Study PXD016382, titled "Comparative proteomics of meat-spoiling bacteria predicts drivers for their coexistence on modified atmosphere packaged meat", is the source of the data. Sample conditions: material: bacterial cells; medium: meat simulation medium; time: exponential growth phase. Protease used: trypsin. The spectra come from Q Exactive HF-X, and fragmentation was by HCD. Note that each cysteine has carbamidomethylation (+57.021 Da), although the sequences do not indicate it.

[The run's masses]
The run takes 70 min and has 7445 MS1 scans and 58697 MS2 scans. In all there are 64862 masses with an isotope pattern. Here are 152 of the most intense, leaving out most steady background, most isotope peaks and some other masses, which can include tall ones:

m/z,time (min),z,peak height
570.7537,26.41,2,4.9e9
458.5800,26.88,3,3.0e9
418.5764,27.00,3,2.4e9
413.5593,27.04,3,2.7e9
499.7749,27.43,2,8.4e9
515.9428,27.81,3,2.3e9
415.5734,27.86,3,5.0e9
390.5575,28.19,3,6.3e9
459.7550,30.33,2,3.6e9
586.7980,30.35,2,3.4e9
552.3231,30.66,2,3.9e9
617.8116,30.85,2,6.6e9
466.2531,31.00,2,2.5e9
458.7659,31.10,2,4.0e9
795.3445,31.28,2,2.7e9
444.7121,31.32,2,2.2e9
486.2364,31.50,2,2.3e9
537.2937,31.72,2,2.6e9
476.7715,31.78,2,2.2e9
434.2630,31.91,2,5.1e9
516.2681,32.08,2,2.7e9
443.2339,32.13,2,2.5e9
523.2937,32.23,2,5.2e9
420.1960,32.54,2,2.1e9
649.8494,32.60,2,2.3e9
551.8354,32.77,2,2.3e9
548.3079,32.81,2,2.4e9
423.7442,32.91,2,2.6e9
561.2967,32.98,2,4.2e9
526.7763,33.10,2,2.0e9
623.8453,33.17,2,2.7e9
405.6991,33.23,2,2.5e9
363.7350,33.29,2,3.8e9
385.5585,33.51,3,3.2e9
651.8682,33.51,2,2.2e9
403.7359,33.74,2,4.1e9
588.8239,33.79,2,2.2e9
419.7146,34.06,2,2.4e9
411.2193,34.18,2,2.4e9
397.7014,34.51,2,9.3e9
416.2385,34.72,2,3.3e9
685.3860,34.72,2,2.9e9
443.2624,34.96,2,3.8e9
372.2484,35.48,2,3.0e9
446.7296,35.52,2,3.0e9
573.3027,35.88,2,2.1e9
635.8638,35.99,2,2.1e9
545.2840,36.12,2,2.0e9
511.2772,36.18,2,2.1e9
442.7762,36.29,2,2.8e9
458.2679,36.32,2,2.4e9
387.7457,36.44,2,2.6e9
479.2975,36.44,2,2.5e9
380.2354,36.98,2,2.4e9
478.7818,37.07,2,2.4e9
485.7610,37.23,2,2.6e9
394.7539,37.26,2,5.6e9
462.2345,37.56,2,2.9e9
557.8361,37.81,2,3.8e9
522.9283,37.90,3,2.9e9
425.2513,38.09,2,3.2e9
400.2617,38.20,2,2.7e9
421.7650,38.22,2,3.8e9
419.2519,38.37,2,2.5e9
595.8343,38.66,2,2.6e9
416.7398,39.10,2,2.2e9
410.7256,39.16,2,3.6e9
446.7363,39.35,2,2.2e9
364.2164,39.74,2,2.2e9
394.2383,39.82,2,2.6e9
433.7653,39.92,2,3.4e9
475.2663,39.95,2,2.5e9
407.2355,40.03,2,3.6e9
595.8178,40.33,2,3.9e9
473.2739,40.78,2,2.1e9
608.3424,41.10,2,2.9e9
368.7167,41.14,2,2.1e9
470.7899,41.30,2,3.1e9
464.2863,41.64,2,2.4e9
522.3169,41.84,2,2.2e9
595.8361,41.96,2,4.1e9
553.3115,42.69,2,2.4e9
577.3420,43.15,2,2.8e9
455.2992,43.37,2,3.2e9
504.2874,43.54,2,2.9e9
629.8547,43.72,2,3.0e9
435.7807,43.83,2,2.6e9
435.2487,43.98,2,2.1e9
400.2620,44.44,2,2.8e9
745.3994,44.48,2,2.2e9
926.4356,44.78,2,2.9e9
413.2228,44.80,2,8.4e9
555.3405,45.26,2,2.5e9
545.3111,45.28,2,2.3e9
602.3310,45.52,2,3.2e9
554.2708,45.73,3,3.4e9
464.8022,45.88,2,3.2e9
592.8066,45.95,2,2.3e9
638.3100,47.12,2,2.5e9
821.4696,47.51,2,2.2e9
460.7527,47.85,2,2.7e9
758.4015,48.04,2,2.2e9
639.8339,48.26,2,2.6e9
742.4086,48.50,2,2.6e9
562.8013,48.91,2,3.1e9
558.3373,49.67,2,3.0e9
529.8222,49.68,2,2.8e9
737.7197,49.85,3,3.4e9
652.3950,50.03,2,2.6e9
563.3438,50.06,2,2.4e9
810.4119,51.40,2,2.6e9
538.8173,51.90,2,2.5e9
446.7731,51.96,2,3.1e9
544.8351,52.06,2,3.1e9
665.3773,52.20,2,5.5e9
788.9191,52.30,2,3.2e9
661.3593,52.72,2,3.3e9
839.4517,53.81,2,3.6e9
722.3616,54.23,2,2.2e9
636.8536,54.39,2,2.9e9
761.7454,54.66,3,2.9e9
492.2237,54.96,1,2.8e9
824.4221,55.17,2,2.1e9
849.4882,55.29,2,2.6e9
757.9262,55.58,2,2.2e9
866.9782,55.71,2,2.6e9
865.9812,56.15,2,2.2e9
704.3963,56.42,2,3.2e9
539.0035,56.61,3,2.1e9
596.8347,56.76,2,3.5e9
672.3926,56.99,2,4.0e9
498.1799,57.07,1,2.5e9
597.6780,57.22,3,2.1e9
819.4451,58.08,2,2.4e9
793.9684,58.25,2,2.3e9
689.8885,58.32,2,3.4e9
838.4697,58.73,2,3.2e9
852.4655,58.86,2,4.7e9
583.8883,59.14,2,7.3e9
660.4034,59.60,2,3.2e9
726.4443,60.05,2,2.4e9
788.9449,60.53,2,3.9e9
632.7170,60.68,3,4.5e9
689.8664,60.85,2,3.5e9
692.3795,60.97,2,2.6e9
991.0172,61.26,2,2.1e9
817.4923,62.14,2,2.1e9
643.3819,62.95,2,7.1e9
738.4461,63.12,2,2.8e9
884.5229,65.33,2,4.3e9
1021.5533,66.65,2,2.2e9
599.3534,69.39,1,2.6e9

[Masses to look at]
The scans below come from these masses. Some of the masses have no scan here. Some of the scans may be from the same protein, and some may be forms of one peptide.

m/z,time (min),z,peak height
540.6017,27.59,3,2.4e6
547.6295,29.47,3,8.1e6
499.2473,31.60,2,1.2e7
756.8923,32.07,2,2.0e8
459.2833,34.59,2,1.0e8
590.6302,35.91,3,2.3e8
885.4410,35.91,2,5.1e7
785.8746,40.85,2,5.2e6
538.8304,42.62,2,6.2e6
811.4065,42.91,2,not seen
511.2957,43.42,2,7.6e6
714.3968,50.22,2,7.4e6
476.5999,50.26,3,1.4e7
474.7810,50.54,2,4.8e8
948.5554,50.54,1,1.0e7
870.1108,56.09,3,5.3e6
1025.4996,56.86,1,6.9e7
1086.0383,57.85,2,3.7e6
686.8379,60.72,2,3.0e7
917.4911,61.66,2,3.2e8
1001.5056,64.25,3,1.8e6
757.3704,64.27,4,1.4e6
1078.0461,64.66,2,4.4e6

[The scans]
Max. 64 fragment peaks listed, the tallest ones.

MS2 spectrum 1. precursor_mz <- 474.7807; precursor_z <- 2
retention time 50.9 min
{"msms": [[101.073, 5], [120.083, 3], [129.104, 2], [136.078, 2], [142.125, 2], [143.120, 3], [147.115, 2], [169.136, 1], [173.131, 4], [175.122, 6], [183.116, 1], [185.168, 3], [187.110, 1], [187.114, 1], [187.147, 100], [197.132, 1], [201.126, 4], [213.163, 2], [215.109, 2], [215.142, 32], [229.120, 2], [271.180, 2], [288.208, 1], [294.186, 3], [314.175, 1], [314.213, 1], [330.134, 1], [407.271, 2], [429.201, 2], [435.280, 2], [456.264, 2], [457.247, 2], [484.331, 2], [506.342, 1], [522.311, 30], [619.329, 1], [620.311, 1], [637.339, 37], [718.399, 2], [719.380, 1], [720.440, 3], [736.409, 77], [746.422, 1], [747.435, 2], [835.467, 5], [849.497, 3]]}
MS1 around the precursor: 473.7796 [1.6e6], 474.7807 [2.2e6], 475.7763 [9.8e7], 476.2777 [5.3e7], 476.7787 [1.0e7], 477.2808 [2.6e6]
Match: IDDVVLFK (fairly confident, 90%)
Peak labels:
imm. F	120.083
y1-H2O	129.104
y1	147.115
a2	201.126
b2	229.120
y2	294.186
y3	407.271
y4	506.342
y6	720.440
y7	835.467

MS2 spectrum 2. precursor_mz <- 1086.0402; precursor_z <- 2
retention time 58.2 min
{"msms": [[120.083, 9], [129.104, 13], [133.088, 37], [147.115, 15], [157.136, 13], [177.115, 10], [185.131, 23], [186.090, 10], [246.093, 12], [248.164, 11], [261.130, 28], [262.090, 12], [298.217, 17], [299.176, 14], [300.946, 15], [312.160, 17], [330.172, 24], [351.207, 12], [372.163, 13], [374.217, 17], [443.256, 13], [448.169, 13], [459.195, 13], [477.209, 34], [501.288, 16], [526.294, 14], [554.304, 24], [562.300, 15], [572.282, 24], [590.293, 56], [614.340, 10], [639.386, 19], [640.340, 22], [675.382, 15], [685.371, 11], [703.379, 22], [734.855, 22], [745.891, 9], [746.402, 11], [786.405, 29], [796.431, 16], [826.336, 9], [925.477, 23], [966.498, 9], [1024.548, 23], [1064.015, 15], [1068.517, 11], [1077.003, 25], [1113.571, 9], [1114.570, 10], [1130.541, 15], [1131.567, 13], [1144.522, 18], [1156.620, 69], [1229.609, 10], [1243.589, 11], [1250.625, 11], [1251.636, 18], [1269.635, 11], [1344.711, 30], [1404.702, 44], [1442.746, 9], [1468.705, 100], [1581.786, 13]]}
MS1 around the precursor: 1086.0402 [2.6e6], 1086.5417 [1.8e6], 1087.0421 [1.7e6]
Match: ISELM(+15.99)LPQVMVM(+15.99)DMTATTK (tentative, 40%); ISELM(+15.99)LPQVM(+15.99)VMDMTATTK (doubtful, 30%); ISELM(+15.99)LPQVMVMDM(+15.99)TATTK (doubtful, 30%)
Positional isomers that this scan does not fully resolve.
Peak labels for the first candidate:
y1-H2O	129.104
y1	147.115
y2	248.164
b3-H2O	312.160
b3	330.172
internal LM(+15.99)L	374.217
b4	443.256
internal SELM(+15.99)	477.209
b5-CH4SO	526.294
a5	562.300
b5-H2O	572.282
b5	590.293
a6	675.382
b6-H2O	685.371
b6	703.379
y13^2+	734.855
y10	1144.522
y11	1243.589
b12	1404.702
y13	1468.705
y14	1581.786

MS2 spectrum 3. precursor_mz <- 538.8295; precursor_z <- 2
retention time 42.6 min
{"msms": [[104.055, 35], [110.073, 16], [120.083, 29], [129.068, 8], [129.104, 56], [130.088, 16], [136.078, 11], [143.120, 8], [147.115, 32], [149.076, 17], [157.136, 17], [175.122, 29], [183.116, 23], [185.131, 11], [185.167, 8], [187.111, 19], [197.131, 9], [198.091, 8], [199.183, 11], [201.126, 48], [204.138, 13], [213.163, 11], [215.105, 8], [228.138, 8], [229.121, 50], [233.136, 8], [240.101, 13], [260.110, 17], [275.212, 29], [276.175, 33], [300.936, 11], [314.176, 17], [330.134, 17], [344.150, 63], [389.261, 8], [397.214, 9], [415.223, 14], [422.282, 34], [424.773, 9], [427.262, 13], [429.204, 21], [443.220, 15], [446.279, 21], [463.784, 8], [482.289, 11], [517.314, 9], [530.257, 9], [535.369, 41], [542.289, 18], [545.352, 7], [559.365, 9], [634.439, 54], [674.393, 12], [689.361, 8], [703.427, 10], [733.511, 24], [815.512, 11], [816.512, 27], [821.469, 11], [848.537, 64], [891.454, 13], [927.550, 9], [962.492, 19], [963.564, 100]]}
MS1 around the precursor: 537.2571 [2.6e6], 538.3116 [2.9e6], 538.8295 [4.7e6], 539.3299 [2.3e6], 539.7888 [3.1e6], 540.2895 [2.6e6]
Against scan 1, the neutral mass is about 128.10 Da heavier. Shared peaks include that scan's b2 and y1. Shifted by that mass: scan 1's y2 to 422.282 (y3 here), y3 to 535.369 (y4 here), y4 to 634.439 (y5 here), y6 to 848.537 (y7 here), y7 to 963.564 (y8 here).
Match: IDDVVLFKK (confident, 99%)
Peak labels:
imm. F	120.083
y1-H2O	129.104
y1-NH3	130.088
y1	147.115
internal VL-CO	185.167
internal DV-CO	187.111
a2	201.126
internal VL	213.163
internal DV	215.105
b2	229.121
y2	275.212
internal FK	276.175
internal DVV	314.176
internal DDV	330.134
b3	344.150
internal LFK	389.261
a4	415.223
y3	422.282
y7^2+	424.773
internal DVVL	427.262
internal DDVV	429.204
b4	443.220
y8^2+	482.289
y4	535.369
b5	542.289
y5	634.439
y6	733.511
y7	848.537
y8	963.564

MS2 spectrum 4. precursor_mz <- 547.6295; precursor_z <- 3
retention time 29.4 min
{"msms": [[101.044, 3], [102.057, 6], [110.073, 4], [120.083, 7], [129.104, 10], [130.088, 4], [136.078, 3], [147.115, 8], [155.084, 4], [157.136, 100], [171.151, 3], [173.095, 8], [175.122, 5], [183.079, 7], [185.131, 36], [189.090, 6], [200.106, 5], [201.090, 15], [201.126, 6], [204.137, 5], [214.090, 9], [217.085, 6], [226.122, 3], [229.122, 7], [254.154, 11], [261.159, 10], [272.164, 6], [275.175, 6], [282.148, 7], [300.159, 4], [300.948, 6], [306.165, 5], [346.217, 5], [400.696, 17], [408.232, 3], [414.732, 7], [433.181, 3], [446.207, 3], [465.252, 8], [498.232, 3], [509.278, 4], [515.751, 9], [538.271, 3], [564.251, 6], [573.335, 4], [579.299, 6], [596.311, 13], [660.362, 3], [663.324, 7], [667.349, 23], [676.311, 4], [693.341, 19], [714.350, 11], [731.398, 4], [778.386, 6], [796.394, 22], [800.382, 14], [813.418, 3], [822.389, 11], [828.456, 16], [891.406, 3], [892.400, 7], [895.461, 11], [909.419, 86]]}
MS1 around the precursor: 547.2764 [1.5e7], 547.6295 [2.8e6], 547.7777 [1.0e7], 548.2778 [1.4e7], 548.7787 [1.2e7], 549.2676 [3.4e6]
Match: KQAEQEVPASPTVEK (fairly confident, 90%)
Peak labels:
imm. E	102.057
y1-H2O	129.104
y1-NH3	130.088
y1	147.115
b4^2+	229.122
y8^2+	414.732
y5	573.335
y6	660.362
b6	714.350
y7	731.398
b7-NH3	796.394
b7	813.418
y8	828.456

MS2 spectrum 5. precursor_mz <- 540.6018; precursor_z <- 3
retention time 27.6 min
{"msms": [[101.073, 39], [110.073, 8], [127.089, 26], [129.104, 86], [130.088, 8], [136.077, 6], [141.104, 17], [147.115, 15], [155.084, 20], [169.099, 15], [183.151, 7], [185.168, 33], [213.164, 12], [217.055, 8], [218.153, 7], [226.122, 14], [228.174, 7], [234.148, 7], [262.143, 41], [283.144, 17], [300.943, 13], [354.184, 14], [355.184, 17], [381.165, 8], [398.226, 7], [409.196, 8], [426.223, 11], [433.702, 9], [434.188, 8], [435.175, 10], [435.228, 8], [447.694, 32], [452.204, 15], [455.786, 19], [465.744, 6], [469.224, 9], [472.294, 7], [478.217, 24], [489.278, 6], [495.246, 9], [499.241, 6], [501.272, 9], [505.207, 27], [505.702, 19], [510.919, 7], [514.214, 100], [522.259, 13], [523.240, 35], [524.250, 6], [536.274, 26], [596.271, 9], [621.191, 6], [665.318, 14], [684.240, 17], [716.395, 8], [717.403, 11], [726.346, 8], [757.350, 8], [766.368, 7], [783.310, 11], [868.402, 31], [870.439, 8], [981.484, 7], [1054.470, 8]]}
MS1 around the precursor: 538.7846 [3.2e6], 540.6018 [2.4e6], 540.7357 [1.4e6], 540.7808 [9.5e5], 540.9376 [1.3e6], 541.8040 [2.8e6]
Match: APIFHGSGSTETSNSK (confident, 99%)
Peak labels:
imm. H	110.073
y1-H2O	129.104
y1-NH3	130.088
a2	141.104
y1	147.115
b2	169.099
y2	234.148
y4	435.228
y5	536.274
y12^2+	596.271
y6	665.318
y14^2+	726.346
y7	766.368
y11	1054.470

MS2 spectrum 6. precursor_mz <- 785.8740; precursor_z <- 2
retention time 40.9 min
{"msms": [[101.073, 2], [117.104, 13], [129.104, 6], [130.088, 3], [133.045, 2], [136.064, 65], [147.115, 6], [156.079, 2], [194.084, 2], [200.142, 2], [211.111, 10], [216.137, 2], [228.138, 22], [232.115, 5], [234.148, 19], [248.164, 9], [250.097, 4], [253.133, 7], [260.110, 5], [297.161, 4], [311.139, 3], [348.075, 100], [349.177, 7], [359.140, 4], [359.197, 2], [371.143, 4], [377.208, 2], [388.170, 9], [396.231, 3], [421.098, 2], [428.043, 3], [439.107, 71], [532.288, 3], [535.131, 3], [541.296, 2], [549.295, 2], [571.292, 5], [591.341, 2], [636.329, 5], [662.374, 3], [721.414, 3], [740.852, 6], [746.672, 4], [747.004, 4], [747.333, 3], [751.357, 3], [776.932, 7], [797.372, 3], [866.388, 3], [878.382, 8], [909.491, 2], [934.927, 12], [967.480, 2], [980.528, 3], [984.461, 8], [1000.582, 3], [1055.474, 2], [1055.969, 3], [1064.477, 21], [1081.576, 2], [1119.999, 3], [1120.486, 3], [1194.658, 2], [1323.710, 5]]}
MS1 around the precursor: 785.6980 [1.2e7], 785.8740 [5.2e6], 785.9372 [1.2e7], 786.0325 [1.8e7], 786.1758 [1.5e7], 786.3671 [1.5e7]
Match: EAQSSTGIGEGVAMPH (doubtful, 35%); other (leaning, 65%)
Peak labels:
y1	156.079
y2	253.133
b3-H2O	311.139
y8	797.372
y10	967.480

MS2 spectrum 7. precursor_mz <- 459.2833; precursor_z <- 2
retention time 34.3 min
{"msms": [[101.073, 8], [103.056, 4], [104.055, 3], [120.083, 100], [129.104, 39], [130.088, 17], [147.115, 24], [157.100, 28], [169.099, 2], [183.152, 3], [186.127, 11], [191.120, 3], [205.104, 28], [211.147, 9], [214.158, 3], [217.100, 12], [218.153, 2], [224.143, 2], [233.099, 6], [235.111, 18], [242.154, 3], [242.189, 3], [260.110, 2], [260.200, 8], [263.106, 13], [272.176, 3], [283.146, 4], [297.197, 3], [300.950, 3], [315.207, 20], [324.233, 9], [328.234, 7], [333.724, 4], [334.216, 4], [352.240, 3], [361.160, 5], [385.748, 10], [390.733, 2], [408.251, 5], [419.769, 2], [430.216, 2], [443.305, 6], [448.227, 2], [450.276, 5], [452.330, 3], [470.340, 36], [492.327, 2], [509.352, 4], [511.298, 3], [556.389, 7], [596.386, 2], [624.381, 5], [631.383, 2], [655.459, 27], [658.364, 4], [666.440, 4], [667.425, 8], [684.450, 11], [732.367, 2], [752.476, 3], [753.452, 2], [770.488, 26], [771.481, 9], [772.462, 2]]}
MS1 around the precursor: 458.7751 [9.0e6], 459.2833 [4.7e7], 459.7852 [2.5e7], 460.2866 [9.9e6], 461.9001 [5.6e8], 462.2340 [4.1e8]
Match: FDGKPLLK (confident, 99%)
Peak labels:
imm. F	120.083
y1-H2O	129.104
y1-NH3	130.088
y1	147.115
internal PL-CO	183.152
internal GK	186.127
internal PL	211.147
a2	235.111
y2-H2O	242.189
y2	260.200
b2	263.106
internal PLL	324.233
y6^2+	328.234
y7^2+	385.748
b4-H2O	430.216
b4	448.227
precursor-H2O^2+	450.276
y4-H2O	452.330
y4	470.340
y6	655.459
b6	658.364
y7-H2O	752.476
y7	770.488

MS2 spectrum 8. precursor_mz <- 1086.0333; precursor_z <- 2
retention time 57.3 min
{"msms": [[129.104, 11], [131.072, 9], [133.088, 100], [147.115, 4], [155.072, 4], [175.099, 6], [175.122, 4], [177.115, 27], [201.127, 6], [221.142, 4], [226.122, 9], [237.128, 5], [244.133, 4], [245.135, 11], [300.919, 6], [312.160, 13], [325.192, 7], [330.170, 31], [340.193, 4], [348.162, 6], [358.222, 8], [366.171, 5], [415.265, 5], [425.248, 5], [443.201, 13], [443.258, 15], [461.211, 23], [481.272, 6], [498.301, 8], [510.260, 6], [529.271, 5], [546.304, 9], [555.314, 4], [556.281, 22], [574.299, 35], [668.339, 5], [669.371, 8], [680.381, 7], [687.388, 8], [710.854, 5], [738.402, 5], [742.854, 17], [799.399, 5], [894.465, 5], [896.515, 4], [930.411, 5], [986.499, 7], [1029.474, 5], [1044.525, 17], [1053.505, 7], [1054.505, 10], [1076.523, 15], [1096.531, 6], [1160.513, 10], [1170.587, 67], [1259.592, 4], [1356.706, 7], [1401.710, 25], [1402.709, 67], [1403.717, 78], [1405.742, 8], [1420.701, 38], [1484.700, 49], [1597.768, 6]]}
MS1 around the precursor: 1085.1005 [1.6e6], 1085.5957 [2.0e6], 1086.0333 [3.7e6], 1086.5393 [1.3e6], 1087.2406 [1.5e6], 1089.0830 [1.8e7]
Match: ISELMLPQVMVM(+15.99)DM(+15.99)TATTK (fairly confident, 90%)
Peak labels:
y1-H2O	129.104
y1	147.115
b2	201.127
b3-H2O	312.160
internal PQV	325.192
b3	330.170
internal LML	358.222
b4-H2O	425.248
b4	443.258
internal SELM	461.211
a5	546.304
b5	574.299
y6	668.339
b6-H2O	669.371
b6	687.388
y13-CH4SO^2+	710.854
y13^2+	742.854
y14^2+	799.399
y8	930.411
y9	1029.474
y10	1160.513
y11	1259.592
y13-CH4SO	1420.701
y13	1484.700

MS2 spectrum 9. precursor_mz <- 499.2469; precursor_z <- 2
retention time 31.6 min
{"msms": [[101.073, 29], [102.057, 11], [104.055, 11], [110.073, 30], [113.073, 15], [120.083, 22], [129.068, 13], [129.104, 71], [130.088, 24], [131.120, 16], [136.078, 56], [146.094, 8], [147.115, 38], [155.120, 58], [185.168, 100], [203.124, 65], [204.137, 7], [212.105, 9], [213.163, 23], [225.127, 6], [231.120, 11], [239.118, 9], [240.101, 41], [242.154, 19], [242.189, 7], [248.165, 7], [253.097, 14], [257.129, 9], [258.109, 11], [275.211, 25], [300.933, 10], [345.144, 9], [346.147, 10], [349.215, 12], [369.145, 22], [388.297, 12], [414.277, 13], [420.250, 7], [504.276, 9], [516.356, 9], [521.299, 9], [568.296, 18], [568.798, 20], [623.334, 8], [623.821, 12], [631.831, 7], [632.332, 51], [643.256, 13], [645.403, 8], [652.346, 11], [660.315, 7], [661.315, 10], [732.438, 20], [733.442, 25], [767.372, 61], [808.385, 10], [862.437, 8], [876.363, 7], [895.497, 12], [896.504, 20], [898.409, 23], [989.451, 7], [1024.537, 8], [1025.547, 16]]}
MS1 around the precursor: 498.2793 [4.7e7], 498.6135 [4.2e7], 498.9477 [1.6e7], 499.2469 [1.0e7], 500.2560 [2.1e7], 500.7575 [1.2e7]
Match: VMDMTATTK (confident, 99%)
Peak labels:
imm. M	104.055
y1-H2O	129.104
y1-NH3	130.088
y1	147.115
a2	203.124
b2	231.120
y2	248.165
b3	346.147
y3	349.215
y4	420.250
y5-NH3	504.276
y5	521.299
y6	652.346
y7	767.372
y8	898.409

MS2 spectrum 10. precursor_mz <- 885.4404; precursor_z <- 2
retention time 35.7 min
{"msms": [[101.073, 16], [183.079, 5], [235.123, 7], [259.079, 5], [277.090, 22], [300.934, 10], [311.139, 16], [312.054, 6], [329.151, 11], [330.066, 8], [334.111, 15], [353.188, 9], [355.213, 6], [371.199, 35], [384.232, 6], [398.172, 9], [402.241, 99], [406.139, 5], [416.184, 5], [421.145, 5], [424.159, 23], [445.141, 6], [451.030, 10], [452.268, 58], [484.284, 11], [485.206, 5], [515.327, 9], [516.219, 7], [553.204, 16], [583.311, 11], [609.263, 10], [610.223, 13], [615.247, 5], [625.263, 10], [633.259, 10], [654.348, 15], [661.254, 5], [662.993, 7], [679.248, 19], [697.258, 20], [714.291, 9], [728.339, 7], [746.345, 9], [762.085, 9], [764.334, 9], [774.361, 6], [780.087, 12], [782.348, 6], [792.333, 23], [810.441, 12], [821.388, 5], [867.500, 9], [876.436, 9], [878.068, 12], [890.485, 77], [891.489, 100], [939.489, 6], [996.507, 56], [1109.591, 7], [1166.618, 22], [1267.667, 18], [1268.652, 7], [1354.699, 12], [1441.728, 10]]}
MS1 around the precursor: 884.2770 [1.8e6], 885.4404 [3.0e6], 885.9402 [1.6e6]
Match: EAQSSTGIGEGVAMPHAK (confident, 99%)
Peak labels:
imm. Q	101.073
b2-H2O	183.079
b3-H2O	311.139
b3	329.151
y3	355.213
b4-H2O	398.172
b4	416.184
y4	452.268
b5-H2O	485.206
y5	583.311
y6	654.348
y8	810.441
precursor-H2O^2+	876.436
y9	939.489
y10	996.507
y11	1109.591
y12	1166.618
y13	1267.667
y14	1354.699
y15	1441.728

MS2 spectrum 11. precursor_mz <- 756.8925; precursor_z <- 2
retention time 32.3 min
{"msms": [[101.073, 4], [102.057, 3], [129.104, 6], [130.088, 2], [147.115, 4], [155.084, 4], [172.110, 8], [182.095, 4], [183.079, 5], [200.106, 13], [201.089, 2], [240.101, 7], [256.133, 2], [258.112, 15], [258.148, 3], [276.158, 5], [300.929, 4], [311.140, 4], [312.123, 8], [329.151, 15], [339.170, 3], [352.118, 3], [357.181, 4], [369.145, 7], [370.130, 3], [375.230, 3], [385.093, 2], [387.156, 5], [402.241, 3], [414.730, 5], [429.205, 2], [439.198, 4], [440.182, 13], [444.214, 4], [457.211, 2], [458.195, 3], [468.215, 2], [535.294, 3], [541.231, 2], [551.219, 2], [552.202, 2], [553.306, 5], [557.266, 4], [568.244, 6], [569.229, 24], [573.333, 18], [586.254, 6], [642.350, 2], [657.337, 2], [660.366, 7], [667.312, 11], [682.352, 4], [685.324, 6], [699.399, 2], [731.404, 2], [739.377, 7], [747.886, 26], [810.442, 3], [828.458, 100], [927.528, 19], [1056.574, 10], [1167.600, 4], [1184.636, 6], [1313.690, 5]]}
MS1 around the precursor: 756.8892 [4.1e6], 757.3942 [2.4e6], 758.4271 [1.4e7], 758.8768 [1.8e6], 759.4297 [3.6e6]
Compared with scan 4, the neutral mass is about 128.10 Da lighter. Recurring here: that scan's y1, y5, y6, y7, y8 and y8^2+. Moved by the same mass: scan 4's b6 to 586.254 (b5 here), b7 to 685.324 (b6 here).
Match: QAEQEVPASPTVEK (confident, 99%)
Peak labels:
a1	101.073
imm. E	102.057
y1-H2O	129.104
y1-NH3	130.088
y1	147.115
a2	172.110
b2-H2O	182.095
b2-NH3	183.079
b2	200.106
internal AE	201.089
internal EQ-H2O	240.101
internal PAS	256.133
internal EQ	258.112
y2-H2O	258.148
y2	276.158
b3-H2O	311.140
b3-NH3	312.123
b3	329.151
internal QEV-H2O	339.170
internal QEV	357.181
internal EQE-H2O	369.145
y3	375.230
internal EQE	387.156
y8^2+	414.730
b4-H2O	439.198
b4-NH3	440.182
b4	457.211
internal AEQE	458.195
internal PASPTV	553.306
b5-H2O	568.244
b5-NH3	569.229
y5	573.333
b5	586.254
y6-H2O	642.350
y12^2+	657.337
y6	660.366
b6-H2O	667.312
b6	685.324
y7	731.404
precursor-H2O^2+	747.886
y8-H2O	810.442
y8	828.458
y9	927.528
y10	1056.574
y11-NH3	1167.600
y11	1184.636

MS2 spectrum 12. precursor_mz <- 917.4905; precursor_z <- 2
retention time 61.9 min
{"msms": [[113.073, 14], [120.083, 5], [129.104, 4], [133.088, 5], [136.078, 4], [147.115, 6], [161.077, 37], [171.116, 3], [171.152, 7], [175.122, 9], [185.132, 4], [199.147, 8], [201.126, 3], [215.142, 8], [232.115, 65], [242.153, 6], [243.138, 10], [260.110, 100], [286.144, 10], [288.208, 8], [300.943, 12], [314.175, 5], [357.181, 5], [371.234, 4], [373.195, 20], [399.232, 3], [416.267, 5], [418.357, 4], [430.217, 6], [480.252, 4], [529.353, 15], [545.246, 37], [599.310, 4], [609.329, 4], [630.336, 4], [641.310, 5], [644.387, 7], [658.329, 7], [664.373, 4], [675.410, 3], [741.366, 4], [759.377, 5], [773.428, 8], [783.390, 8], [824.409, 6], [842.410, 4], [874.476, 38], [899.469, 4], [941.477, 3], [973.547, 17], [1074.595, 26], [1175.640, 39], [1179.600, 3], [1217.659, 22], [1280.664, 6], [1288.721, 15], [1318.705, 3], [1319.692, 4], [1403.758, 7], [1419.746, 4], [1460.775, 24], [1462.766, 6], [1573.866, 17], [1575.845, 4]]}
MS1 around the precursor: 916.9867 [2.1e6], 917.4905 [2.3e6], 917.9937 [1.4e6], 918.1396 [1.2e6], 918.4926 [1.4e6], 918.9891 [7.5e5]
Match: LEATTTPEEVVALFDAK (fairly confident, 90%)
Peak labels:
imm. F	120.083
y1-H2O	129.104
y1	147.115
y2-NH3	201.126
a2	215.142
b2	243.138
b3	314.175
y4	480.252
b6-H2O	599.310
y11^2+	609.329
y6	664.373
y9-H2O	973.547
y11	1217.659
y12	1318.705
y13	1419.746

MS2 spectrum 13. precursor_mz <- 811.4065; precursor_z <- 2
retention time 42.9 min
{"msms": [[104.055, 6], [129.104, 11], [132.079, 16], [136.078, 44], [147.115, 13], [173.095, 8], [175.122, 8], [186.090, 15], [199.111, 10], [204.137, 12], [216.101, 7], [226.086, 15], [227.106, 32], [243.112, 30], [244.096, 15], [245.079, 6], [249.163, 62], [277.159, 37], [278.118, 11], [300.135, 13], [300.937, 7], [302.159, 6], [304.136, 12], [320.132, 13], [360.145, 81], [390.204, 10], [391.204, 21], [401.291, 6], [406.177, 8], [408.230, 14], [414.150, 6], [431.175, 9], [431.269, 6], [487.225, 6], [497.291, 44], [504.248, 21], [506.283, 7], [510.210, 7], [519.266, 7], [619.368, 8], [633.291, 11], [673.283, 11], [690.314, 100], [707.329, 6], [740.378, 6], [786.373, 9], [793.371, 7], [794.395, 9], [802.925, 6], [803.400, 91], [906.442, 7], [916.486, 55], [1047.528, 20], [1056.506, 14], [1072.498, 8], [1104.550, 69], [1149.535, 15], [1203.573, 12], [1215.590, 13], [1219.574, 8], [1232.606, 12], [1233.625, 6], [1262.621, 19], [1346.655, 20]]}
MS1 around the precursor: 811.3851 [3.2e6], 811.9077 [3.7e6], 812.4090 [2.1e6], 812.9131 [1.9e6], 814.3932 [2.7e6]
Match: NTKENLEQFQQN(+0.98)K (doubtful, 30%); other (leaning, 70%)
Peak labels:
y1-H2O	129.104
y1	147.115
b2	216.101
y3	390.204
b9	1104.550
b10-NH3	1215.590
b10	1232.606

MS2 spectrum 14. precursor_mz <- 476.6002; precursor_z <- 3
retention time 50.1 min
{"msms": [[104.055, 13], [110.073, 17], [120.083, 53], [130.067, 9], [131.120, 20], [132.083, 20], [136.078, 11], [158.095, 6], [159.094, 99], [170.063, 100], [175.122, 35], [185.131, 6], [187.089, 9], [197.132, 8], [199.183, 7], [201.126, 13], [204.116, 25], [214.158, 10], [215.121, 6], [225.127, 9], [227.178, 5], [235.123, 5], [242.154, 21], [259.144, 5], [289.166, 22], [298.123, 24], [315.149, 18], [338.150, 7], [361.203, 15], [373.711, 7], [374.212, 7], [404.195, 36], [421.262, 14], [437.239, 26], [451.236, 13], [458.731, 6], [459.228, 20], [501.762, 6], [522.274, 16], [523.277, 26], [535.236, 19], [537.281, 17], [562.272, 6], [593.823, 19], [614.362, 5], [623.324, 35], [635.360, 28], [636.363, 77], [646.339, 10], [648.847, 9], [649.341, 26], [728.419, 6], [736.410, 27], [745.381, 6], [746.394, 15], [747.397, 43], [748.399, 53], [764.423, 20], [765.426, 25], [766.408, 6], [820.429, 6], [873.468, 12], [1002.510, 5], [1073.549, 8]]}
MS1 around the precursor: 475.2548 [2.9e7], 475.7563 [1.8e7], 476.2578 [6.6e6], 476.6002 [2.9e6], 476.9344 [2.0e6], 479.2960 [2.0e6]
Match: IQIAEHISDVFR (confident, 99%)
Peak labels:
imm. H	110.073
imm. F	120.083
y1-NH3	158.095
y1	175.122
a2	214.158
b2-NH3	225.127
b2	242.154
internal AEH	338.150
y3	421.262
y7^2+	437.239
internal IAEH	451.236
y8^2+	501.762
y9^2+	537.281
y10^2+	593.823
y5	623.324
y11-H2O^2+	648.847
y11-NH3^2+	649.341
y6	736.410
y7	873.468
y8	1002.510
y9	1073.549

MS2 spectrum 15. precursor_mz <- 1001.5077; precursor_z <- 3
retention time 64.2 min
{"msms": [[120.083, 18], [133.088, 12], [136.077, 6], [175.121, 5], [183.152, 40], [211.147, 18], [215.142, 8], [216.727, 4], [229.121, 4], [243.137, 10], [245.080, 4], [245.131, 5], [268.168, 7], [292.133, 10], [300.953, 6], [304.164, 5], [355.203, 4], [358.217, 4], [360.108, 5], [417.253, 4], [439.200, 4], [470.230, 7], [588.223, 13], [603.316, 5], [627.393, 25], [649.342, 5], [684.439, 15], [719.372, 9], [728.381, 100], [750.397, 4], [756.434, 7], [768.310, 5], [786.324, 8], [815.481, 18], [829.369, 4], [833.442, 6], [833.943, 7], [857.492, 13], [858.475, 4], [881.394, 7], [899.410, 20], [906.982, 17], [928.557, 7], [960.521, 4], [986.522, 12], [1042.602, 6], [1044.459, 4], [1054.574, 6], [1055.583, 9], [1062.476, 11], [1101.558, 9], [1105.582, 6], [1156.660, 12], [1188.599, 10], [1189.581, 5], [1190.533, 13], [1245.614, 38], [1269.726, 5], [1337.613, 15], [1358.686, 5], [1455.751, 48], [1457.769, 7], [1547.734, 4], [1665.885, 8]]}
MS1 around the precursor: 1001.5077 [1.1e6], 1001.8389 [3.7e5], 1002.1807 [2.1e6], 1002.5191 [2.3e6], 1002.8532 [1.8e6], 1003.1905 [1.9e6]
Match: LDDEDPTLYQFPIPIGSDETEPLLER (confident, 99%)
Peak labels:
imm. F	120.083
imm. Y	136.077
y1	175.121
internal PI-CO	183.152
internal PI	211.147
internal TL	215.142
b2	229.121
internal LE	243.137
internal DE	245.080
internal FP	245.131
internal PIG	268.168
internal YQ	292.133
y2	304.164
internal PIGS	355.203
internal FPI	358.217
internal DDE	360.108
y3	417.253
internal YQF	439.200
internal PIGSD	470.230
b5	588.223
y5	627.393
y13-H2O^2+	719.372
y13^2+	728.381
y6	756.434
b7-H2O	768.310
b7	786.324
y15^2+	833.442
y15^2+ iso1	833.943
y7	857.492
b8-H2O	881.394
b8	899.410
y16^2+	906.982
y8	986.522
b9-H2O	1044.459
b9	1062.476
y9	1101.558
y10	1188.599
b10	1190.533
y11	1245.614
b11	1337.613
y12	1358.686
y13	1455.751
b13	1547.734
y15	1665.885

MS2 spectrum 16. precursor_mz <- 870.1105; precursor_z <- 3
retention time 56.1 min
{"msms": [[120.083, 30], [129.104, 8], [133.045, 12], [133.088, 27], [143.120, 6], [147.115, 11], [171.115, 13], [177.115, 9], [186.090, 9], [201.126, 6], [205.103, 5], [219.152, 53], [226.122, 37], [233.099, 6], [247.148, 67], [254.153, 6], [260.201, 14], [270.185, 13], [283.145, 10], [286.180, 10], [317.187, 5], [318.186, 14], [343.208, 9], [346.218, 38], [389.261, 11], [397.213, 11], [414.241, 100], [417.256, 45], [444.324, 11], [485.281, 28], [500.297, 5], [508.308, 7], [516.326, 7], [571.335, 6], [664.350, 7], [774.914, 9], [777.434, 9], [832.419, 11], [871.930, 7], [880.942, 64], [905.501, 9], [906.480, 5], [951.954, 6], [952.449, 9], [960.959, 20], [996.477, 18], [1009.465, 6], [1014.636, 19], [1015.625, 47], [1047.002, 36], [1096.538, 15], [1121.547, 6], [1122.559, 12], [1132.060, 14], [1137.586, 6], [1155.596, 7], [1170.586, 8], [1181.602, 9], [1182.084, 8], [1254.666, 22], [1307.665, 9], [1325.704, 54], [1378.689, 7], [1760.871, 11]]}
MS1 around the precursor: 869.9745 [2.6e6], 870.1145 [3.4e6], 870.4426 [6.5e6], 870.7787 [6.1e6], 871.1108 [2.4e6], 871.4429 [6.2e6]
Match: FVVAVTACPN(+0.98)GIAHTYMSEDALLK (fairly confident, 95%)
Peak labels:
imm. F	120.083
y1-H2O	129.104
imm. C(cam)	133.045
internal VA-CO	143.120
y1	147.115
internal VA	171.115
internal VT	201.126
a2	219.152
b2	247.148
y2	260.201
internal VVA	270.185
b3	346.218
a4	389.261
b4	417.256
y4	444.324
b5	516.326
y15^2+	832.419
y16-H2O^2+	871.930
y16^2+	880.942
y8	906.480
b18-H2O^2+	951.954
b18-NH3^2+	952.449
b18^2+	960.959
y18^2+	996.477
y19^2+	1047.002
y20^2+	1096.538
y21^2+	1132.060
y10	1170.586
y22^2+	1181.602
y12	1378.689
y16	1760.871

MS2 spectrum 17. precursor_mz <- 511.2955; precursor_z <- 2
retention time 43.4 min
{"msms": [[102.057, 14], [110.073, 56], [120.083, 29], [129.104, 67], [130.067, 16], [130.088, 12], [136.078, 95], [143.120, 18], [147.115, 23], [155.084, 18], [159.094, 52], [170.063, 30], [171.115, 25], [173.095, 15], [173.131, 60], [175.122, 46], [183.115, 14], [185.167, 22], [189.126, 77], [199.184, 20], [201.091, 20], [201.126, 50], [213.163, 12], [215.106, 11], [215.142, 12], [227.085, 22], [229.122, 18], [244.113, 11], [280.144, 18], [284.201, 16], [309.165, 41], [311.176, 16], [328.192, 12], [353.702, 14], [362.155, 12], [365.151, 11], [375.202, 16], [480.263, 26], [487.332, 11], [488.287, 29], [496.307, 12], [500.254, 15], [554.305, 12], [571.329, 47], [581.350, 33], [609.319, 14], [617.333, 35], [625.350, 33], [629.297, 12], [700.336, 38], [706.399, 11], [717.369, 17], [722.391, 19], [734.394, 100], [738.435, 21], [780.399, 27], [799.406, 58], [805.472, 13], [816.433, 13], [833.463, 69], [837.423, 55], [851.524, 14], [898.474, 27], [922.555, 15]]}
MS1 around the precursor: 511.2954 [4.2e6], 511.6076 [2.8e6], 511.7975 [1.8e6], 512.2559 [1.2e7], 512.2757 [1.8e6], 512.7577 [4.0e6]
Match: KAGISNYVLG (tentative, 45%); other (tentative, 55%)
Peak labels:
imm. Y	136.078
b2-NH3	183.115
y2	189.126
b6	571.329
b7-NH3	717.369
b7	734.394
b8-NH3	816.433
b8	833.463

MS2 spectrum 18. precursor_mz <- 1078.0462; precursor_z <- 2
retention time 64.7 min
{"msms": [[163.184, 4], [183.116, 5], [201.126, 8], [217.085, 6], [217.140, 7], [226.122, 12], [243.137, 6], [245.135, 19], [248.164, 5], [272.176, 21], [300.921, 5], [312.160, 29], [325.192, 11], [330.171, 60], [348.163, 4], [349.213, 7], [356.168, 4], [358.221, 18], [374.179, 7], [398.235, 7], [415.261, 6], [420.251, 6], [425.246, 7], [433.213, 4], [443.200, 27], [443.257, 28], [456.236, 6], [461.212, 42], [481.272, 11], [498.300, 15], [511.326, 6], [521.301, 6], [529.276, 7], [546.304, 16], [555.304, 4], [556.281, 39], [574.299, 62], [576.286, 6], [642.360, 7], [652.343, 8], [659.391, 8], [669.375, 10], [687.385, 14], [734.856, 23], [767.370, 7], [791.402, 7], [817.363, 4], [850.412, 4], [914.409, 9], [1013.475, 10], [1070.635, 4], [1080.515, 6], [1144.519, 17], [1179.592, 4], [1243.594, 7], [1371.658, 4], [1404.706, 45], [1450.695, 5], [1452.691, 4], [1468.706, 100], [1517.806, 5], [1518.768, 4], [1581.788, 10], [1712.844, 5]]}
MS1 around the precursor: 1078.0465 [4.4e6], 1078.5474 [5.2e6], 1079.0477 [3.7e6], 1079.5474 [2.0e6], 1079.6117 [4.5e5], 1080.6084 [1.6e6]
Relative to scan 8, this peptide measures about 15.97 Da lighter. Shared peaks include scan 8's b2, b3, b4, b5 and b6. Shifted by that mass, divided by the ion's charge: that scan's y10 to 1144.519, y11 to 1243.594, y13 to 1468.706, y13^2+ to 734.856, y14^2+ to 791.402.
Match: ISELMLPQVMVM(+15.99)DMTATTK (confident, 99%)
Peak labels:
b2-H2O	183.116
b2	201.126
internal SE	217.085
internal LM-CO	217.140
internal PQ	226.122
internal EL	243.137
internal LM	245.135
y2	248.164
b3-H2O	312.160
internal PQV	325.192
b3	330.171
y3	349.213
internal ELM-H2O	356.168
internal LML	358.221
internal ELM	374.179
a4	415.261
y4	420.251
b4-H2O	425.246
b4	443.257
internal PQVM	456.236
internal SELM	461.212
y5	521.301
a5	546.304
internal PQVMV	555.304
b5	574.299
y6	652.343
a6	659.391
b6-H2O	669.375
b6	687.385
y13^2+	734.856
y7	767.370
y14^2+	791.402
y8-CH4SO	850.412
y8	914.409
y9	1013.475
y10-CH4SO	1080.515
y10	1144.519
y11-CH4SO	1179.592
y11	1243.594
y12	1371.658
y13-CH4SO	1404.706
y13-H2O	1450.695
y13	1468.706
y14	1581.788
y15	1712.844

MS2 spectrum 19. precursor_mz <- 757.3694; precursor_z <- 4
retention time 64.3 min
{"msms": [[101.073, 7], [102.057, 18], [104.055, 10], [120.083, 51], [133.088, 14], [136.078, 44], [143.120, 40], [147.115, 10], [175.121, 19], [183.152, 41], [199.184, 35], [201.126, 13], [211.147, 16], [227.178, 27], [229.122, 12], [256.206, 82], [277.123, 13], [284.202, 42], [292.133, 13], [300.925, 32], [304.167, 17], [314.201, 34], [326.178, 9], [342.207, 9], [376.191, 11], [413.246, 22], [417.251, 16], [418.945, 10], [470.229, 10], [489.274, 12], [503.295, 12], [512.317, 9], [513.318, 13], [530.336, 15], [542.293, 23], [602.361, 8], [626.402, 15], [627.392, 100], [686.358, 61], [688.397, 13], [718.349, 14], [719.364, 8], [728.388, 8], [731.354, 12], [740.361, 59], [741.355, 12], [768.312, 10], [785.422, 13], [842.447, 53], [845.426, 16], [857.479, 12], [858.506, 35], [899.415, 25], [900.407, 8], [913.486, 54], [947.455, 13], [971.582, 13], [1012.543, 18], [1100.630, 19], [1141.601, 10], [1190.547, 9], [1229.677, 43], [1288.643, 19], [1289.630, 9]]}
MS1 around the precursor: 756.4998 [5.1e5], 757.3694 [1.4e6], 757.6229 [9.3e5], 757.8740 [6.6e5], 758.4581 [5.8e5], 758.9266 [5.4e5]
Match: LDDEDPTLYQFPIPIGSDETEPLLER + an aluminium ion in place of three protons (+23.958 Da) (site open) (tentative, 40%); other (tentative, 60%)
Peak labels:
imm. Q	101.073
imm. E	102.057
imm. F	120.083
imm. Y	136.078
y1	175.121
a2	201.126
b2	229.122
y2	304.167
y5^2+	314.201
y3	417.251
y4-NH3	513.318
y4	530.336
y5	627.392
y13-H2O^2+	731.354
y13^2+	740.361
b7-H2O	768.312
y15^2+	845.426
y7	857.479
b8	899.415
b10	1190.547

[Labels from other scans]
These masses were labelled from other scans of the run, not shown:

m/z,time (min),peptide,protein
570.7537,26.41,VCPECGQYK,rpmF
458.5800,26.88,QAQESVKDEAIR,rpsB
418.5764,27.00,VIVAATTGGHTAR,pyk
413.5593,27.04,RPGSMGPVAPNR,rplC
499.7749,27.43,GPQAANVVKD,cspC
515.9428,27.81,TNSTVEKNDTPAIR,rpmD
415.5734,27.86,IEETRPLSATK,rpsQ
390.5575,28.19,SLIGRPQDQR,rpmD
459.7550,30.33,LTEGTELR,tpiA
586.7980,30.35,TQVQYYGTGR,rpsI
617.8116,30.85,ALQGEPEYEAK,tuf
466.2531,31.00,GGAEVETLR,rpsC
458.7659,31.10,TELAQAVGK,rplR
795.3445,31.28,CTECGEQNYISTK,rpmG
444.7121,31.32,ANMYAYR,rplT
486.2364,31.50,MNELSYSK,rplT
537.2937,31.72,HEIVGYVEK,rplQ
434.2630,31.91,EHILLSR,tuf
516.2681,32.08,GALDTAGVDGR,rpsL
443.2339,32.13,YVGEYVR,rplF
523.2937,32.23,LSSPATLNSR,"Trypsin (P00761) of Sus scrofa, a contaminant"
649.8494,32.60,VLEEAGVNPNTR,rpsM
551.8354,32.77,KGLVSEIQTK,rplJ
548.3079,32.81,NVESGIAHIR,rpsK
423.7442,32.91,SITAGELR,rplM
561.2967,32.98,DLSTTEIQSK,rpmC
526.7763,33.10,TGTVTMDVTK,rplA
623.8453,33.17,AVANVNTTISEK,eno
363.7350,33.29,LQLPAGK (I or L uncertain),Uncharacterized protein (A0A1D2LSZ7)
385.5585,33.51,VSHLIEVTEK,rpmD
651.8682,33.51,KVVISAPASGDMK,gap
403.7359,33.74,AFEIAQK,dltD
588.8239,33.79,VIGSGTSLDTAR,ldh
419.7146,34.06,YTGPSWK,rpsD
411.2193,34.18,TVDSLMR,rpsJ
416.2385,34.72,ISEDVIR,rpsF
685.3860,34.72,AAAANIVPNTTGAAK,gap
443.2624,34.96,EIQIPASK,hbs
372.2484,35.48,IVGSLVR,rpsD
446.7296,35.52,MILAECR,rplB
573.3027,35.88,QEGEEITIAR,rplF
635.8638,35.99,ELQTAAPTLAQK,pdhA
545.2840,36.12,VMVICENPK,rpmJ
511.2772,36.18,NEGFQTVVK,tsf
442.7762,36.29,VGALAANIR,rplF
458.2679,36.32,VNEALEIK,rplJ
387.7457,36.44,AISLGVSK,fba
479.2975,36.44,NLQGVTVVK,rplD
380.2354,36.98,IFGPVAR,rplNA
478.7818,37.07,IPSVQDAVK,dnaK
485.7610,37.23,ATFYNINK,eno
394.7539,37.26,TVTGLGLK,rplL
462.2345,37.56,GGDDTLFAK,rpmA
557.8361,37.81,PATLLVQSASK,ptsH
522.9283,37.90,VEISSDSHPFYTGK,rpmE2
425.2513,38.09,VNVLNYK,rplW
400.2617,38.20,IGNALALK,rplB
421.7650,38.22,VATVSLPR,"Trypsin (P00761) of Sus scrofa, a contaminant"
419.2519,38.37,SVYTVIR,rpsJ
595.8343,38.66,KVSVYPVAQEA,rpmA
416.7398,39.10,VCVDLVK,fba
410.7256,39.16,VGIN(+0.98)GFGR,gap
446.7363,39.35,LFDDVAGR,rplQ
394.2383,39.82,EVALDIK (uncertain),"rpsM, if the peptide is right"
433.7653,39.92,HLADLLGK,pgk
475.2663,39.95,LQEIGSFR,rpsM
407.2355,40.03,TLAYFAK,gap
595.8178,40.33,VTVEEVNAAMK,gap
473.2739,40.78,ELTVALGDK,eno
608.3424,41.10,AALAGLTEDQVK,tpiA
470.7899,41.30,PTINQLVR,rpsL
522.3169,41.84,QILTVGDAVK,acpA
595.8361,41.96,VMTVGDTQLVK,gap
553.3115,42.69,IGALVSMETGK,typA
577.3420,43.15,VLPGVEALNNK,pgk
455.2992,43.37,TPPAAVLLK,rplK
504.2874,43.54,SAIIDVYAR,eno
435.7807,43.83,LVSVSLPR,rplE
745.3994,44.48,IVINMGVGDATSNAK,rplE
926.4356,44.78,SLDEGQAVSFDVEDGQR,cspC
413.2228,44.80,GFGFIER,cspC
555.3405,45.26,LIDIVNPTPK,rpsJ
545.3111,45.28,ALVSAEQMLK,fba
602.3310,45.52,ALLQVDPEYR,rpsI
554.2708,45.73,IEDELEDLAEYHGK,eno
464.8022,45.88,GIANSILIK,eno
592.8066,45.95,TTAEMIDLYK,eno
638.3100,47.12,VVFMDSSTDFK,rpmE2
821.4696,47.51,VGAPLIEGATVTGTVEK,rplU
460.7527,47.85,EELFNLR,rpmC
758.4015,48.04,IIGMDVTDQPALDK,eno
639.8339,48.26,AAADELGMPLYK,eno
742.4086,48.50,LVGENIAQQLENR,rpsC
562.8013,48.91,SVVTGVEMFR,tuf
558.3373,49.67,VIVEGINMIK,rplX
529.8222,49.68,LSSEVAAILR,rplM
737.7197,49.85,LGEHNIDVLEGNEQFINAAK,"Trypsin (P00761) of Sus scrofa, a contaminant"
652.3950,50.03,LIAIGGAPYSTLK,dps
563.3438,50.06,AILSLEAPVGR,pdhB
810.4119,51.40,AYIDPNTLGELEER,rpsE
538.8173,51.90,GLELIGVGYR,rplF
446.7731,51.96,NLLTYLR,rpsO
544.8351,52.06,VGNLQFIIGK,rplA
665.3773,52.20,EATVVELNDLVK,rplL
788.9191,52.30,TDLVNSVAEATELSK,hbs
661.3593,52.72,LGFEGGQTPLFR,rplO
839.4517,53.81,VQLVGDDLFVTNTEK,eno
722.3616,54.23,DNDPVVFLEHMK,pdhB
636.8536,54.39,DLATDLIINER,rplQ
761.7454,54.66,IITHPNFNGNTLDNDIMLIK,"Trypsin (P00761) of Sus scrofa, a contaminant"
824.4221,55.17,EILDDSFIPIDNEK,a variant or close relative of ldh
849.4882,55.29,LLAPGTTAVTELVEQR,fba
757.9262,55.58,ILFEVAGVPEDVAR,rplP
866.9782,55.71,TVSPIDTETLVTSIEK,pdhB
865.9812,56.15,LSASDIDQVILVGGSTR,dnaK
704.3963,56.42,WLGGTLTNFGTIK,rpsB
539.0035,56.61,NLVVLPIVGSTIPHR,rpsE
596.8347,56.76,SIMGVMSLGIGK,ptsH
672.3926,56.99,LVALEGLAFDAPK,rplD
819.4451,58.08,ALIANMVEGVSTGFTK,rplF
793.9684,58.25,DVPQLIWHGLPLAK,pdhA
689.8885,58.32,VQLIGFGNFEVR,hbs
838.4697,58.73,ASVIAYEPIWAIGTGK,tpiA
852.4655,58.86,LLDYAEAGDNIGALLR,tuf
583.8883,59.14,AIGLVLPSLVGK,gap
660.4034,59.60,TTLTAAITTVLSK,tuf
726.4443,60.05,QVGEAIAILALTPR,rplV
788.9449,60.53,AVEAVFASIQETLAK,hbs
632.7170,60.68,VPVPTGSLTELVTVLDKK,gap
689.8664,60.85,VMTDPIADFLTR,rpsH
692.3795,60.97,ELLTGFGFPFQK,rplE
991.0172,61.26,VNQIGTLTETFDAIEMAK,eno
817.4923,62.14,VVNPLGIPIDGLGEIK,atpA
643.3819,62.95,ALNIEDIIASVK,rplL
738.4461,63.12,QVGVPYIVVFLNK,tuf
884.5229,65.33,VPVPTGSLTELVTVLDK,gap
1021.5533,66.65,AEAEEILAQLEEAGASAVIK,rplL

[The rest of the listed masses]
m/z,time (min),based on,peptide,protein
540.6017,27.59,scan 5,APIFHGSGSTETSNSK,PTS fructose transporter subunit IIC (A0A291BZ62)
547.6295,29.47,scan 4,KQAEQEVPASPTVEK,PTS fructose transporter subunit IIC (A0A291BZ62)
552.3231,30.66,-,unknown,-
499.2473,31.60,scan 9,VMDMTATTK,PTS fructose transporter subunit IIC (A0A291BZ62)
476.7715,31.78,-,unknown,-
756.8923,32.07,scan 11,QAEQEVPASPTVEK,PTS fructose transporter subunit IIC (A0A291BZ62)
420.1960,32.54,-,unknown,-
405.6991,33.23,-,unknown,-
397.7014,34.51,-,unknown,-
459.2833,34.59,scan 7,FDGKPLLK,PTS fructose transporter subunit IIC (A0A291BZ62)
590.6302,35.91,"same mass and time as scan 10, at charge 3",EAQSSTGIGEGVAMPHAK,PTS fructose transporter subunit IIC (A0A291BZ62)
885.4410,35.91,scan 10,EAQSSTGIGEGVAMPHAK,PTS fructose transporter subunit IIC (A0A291BZ62)
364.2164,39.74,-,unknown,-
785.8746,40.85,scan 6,EAQSSTGIGEGVAMPH (only a guess),"PTS fructose transporter subunit IIC (A0A291BZ62), if the peptide is right"
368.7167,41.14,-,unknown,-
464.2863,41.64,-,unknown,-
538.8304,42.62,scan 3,IDDVVLFKK,PTS fructose transporter subunit IIC (A0A291BZ62)
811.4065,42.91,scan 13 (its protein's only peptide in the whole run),NTKENLEQFQQN(+0.98)K (only a guess),"smc, if the peptide is right (rests on one peptide)"
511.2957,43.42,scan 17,KAGISNYVLG (only a guess),"PTS fructose transporter subunit IIC (A0A291BZ62), if the peptide is right"
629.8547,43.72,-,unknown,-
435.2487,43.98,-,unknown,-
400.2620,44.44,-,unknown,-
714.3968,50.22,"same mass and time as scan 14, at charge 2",IQIAEHISDVFR,Knr4/Smi1-like domain-containing protein (A0A1D2L6H6)
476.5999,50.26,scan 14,IQIAEHISDVFR,Knr4/Smi1-like domain-containing protein (A0A1D2L6H6)
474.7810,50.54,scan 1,IDDVVLFK,PTS fructose transporter subunit IIC (A0A291BZ62)
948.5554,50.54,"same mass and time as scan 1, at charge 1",IDDVVLFK,PTS fructose transporter subunit IIC (A0A291BZ62)
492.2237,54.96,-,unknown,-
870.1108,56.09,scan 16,FVVAVTACPN(+0.98)GIAHTYMSEDALLK,PTS fructose transporter subunit IIC (A0A291BZ62)
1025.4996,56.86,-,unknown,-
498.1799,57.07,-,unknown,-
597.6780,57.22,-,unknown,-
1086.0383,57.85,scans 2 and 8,ISELMLPQVMVM(+15.99)DM(+15.99)TATTK,PTS fructose transporter subunit IIC (A0A291BZ62)
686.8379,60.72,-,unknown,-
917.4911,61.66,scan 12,LEATTTPEEVVALFDAK,PTS fructose transporter subunit IIC (A0A291BZ62)
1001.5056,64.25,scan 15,LDDEDPTLYQFPIPIGSDETEPLLER,Knr4/Smi1-like domain-containing protein (A0A1D2L6H6)
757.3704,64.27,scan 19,LDDEDPTLYQFPIPIGSDETEPLLER + an aluminium ion in place of three protons (+23.958 Da) (site open) (only a guess),"Knr4/Smi1-like domain-containing protein (A0A1D2L6H6), if the peptide is right"
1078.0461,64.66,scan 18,ISELMLPQVMVM(+15.99)DMTATTK,PTS fructose transporter subunit IIC (A0A291BZ62)
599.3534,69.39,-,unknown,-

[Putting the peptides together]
- Scans 1, 2, 3, 4, 5, 7, 8, 9, 10, 11, 12, 16 and 18: 11 peptides of PTS fructose transporter subunit IIC (CNY62_08395, A0A291BZ62). These scans cover residues 3-21, 38-46, 52-69, 133-163, 169-192, 239-246 and 268-283 of its 628 residues. Scans 6 and 17 may belong here too.
- Scans 14 and 15: 2 peptides of Knr4/Smi1-like domain-containing protein (BTBSAS_20218, A0A1D2L6H6). These scans cover residues 123-148 and 150-161 of its 168 residues. Scan 19 may belong here too.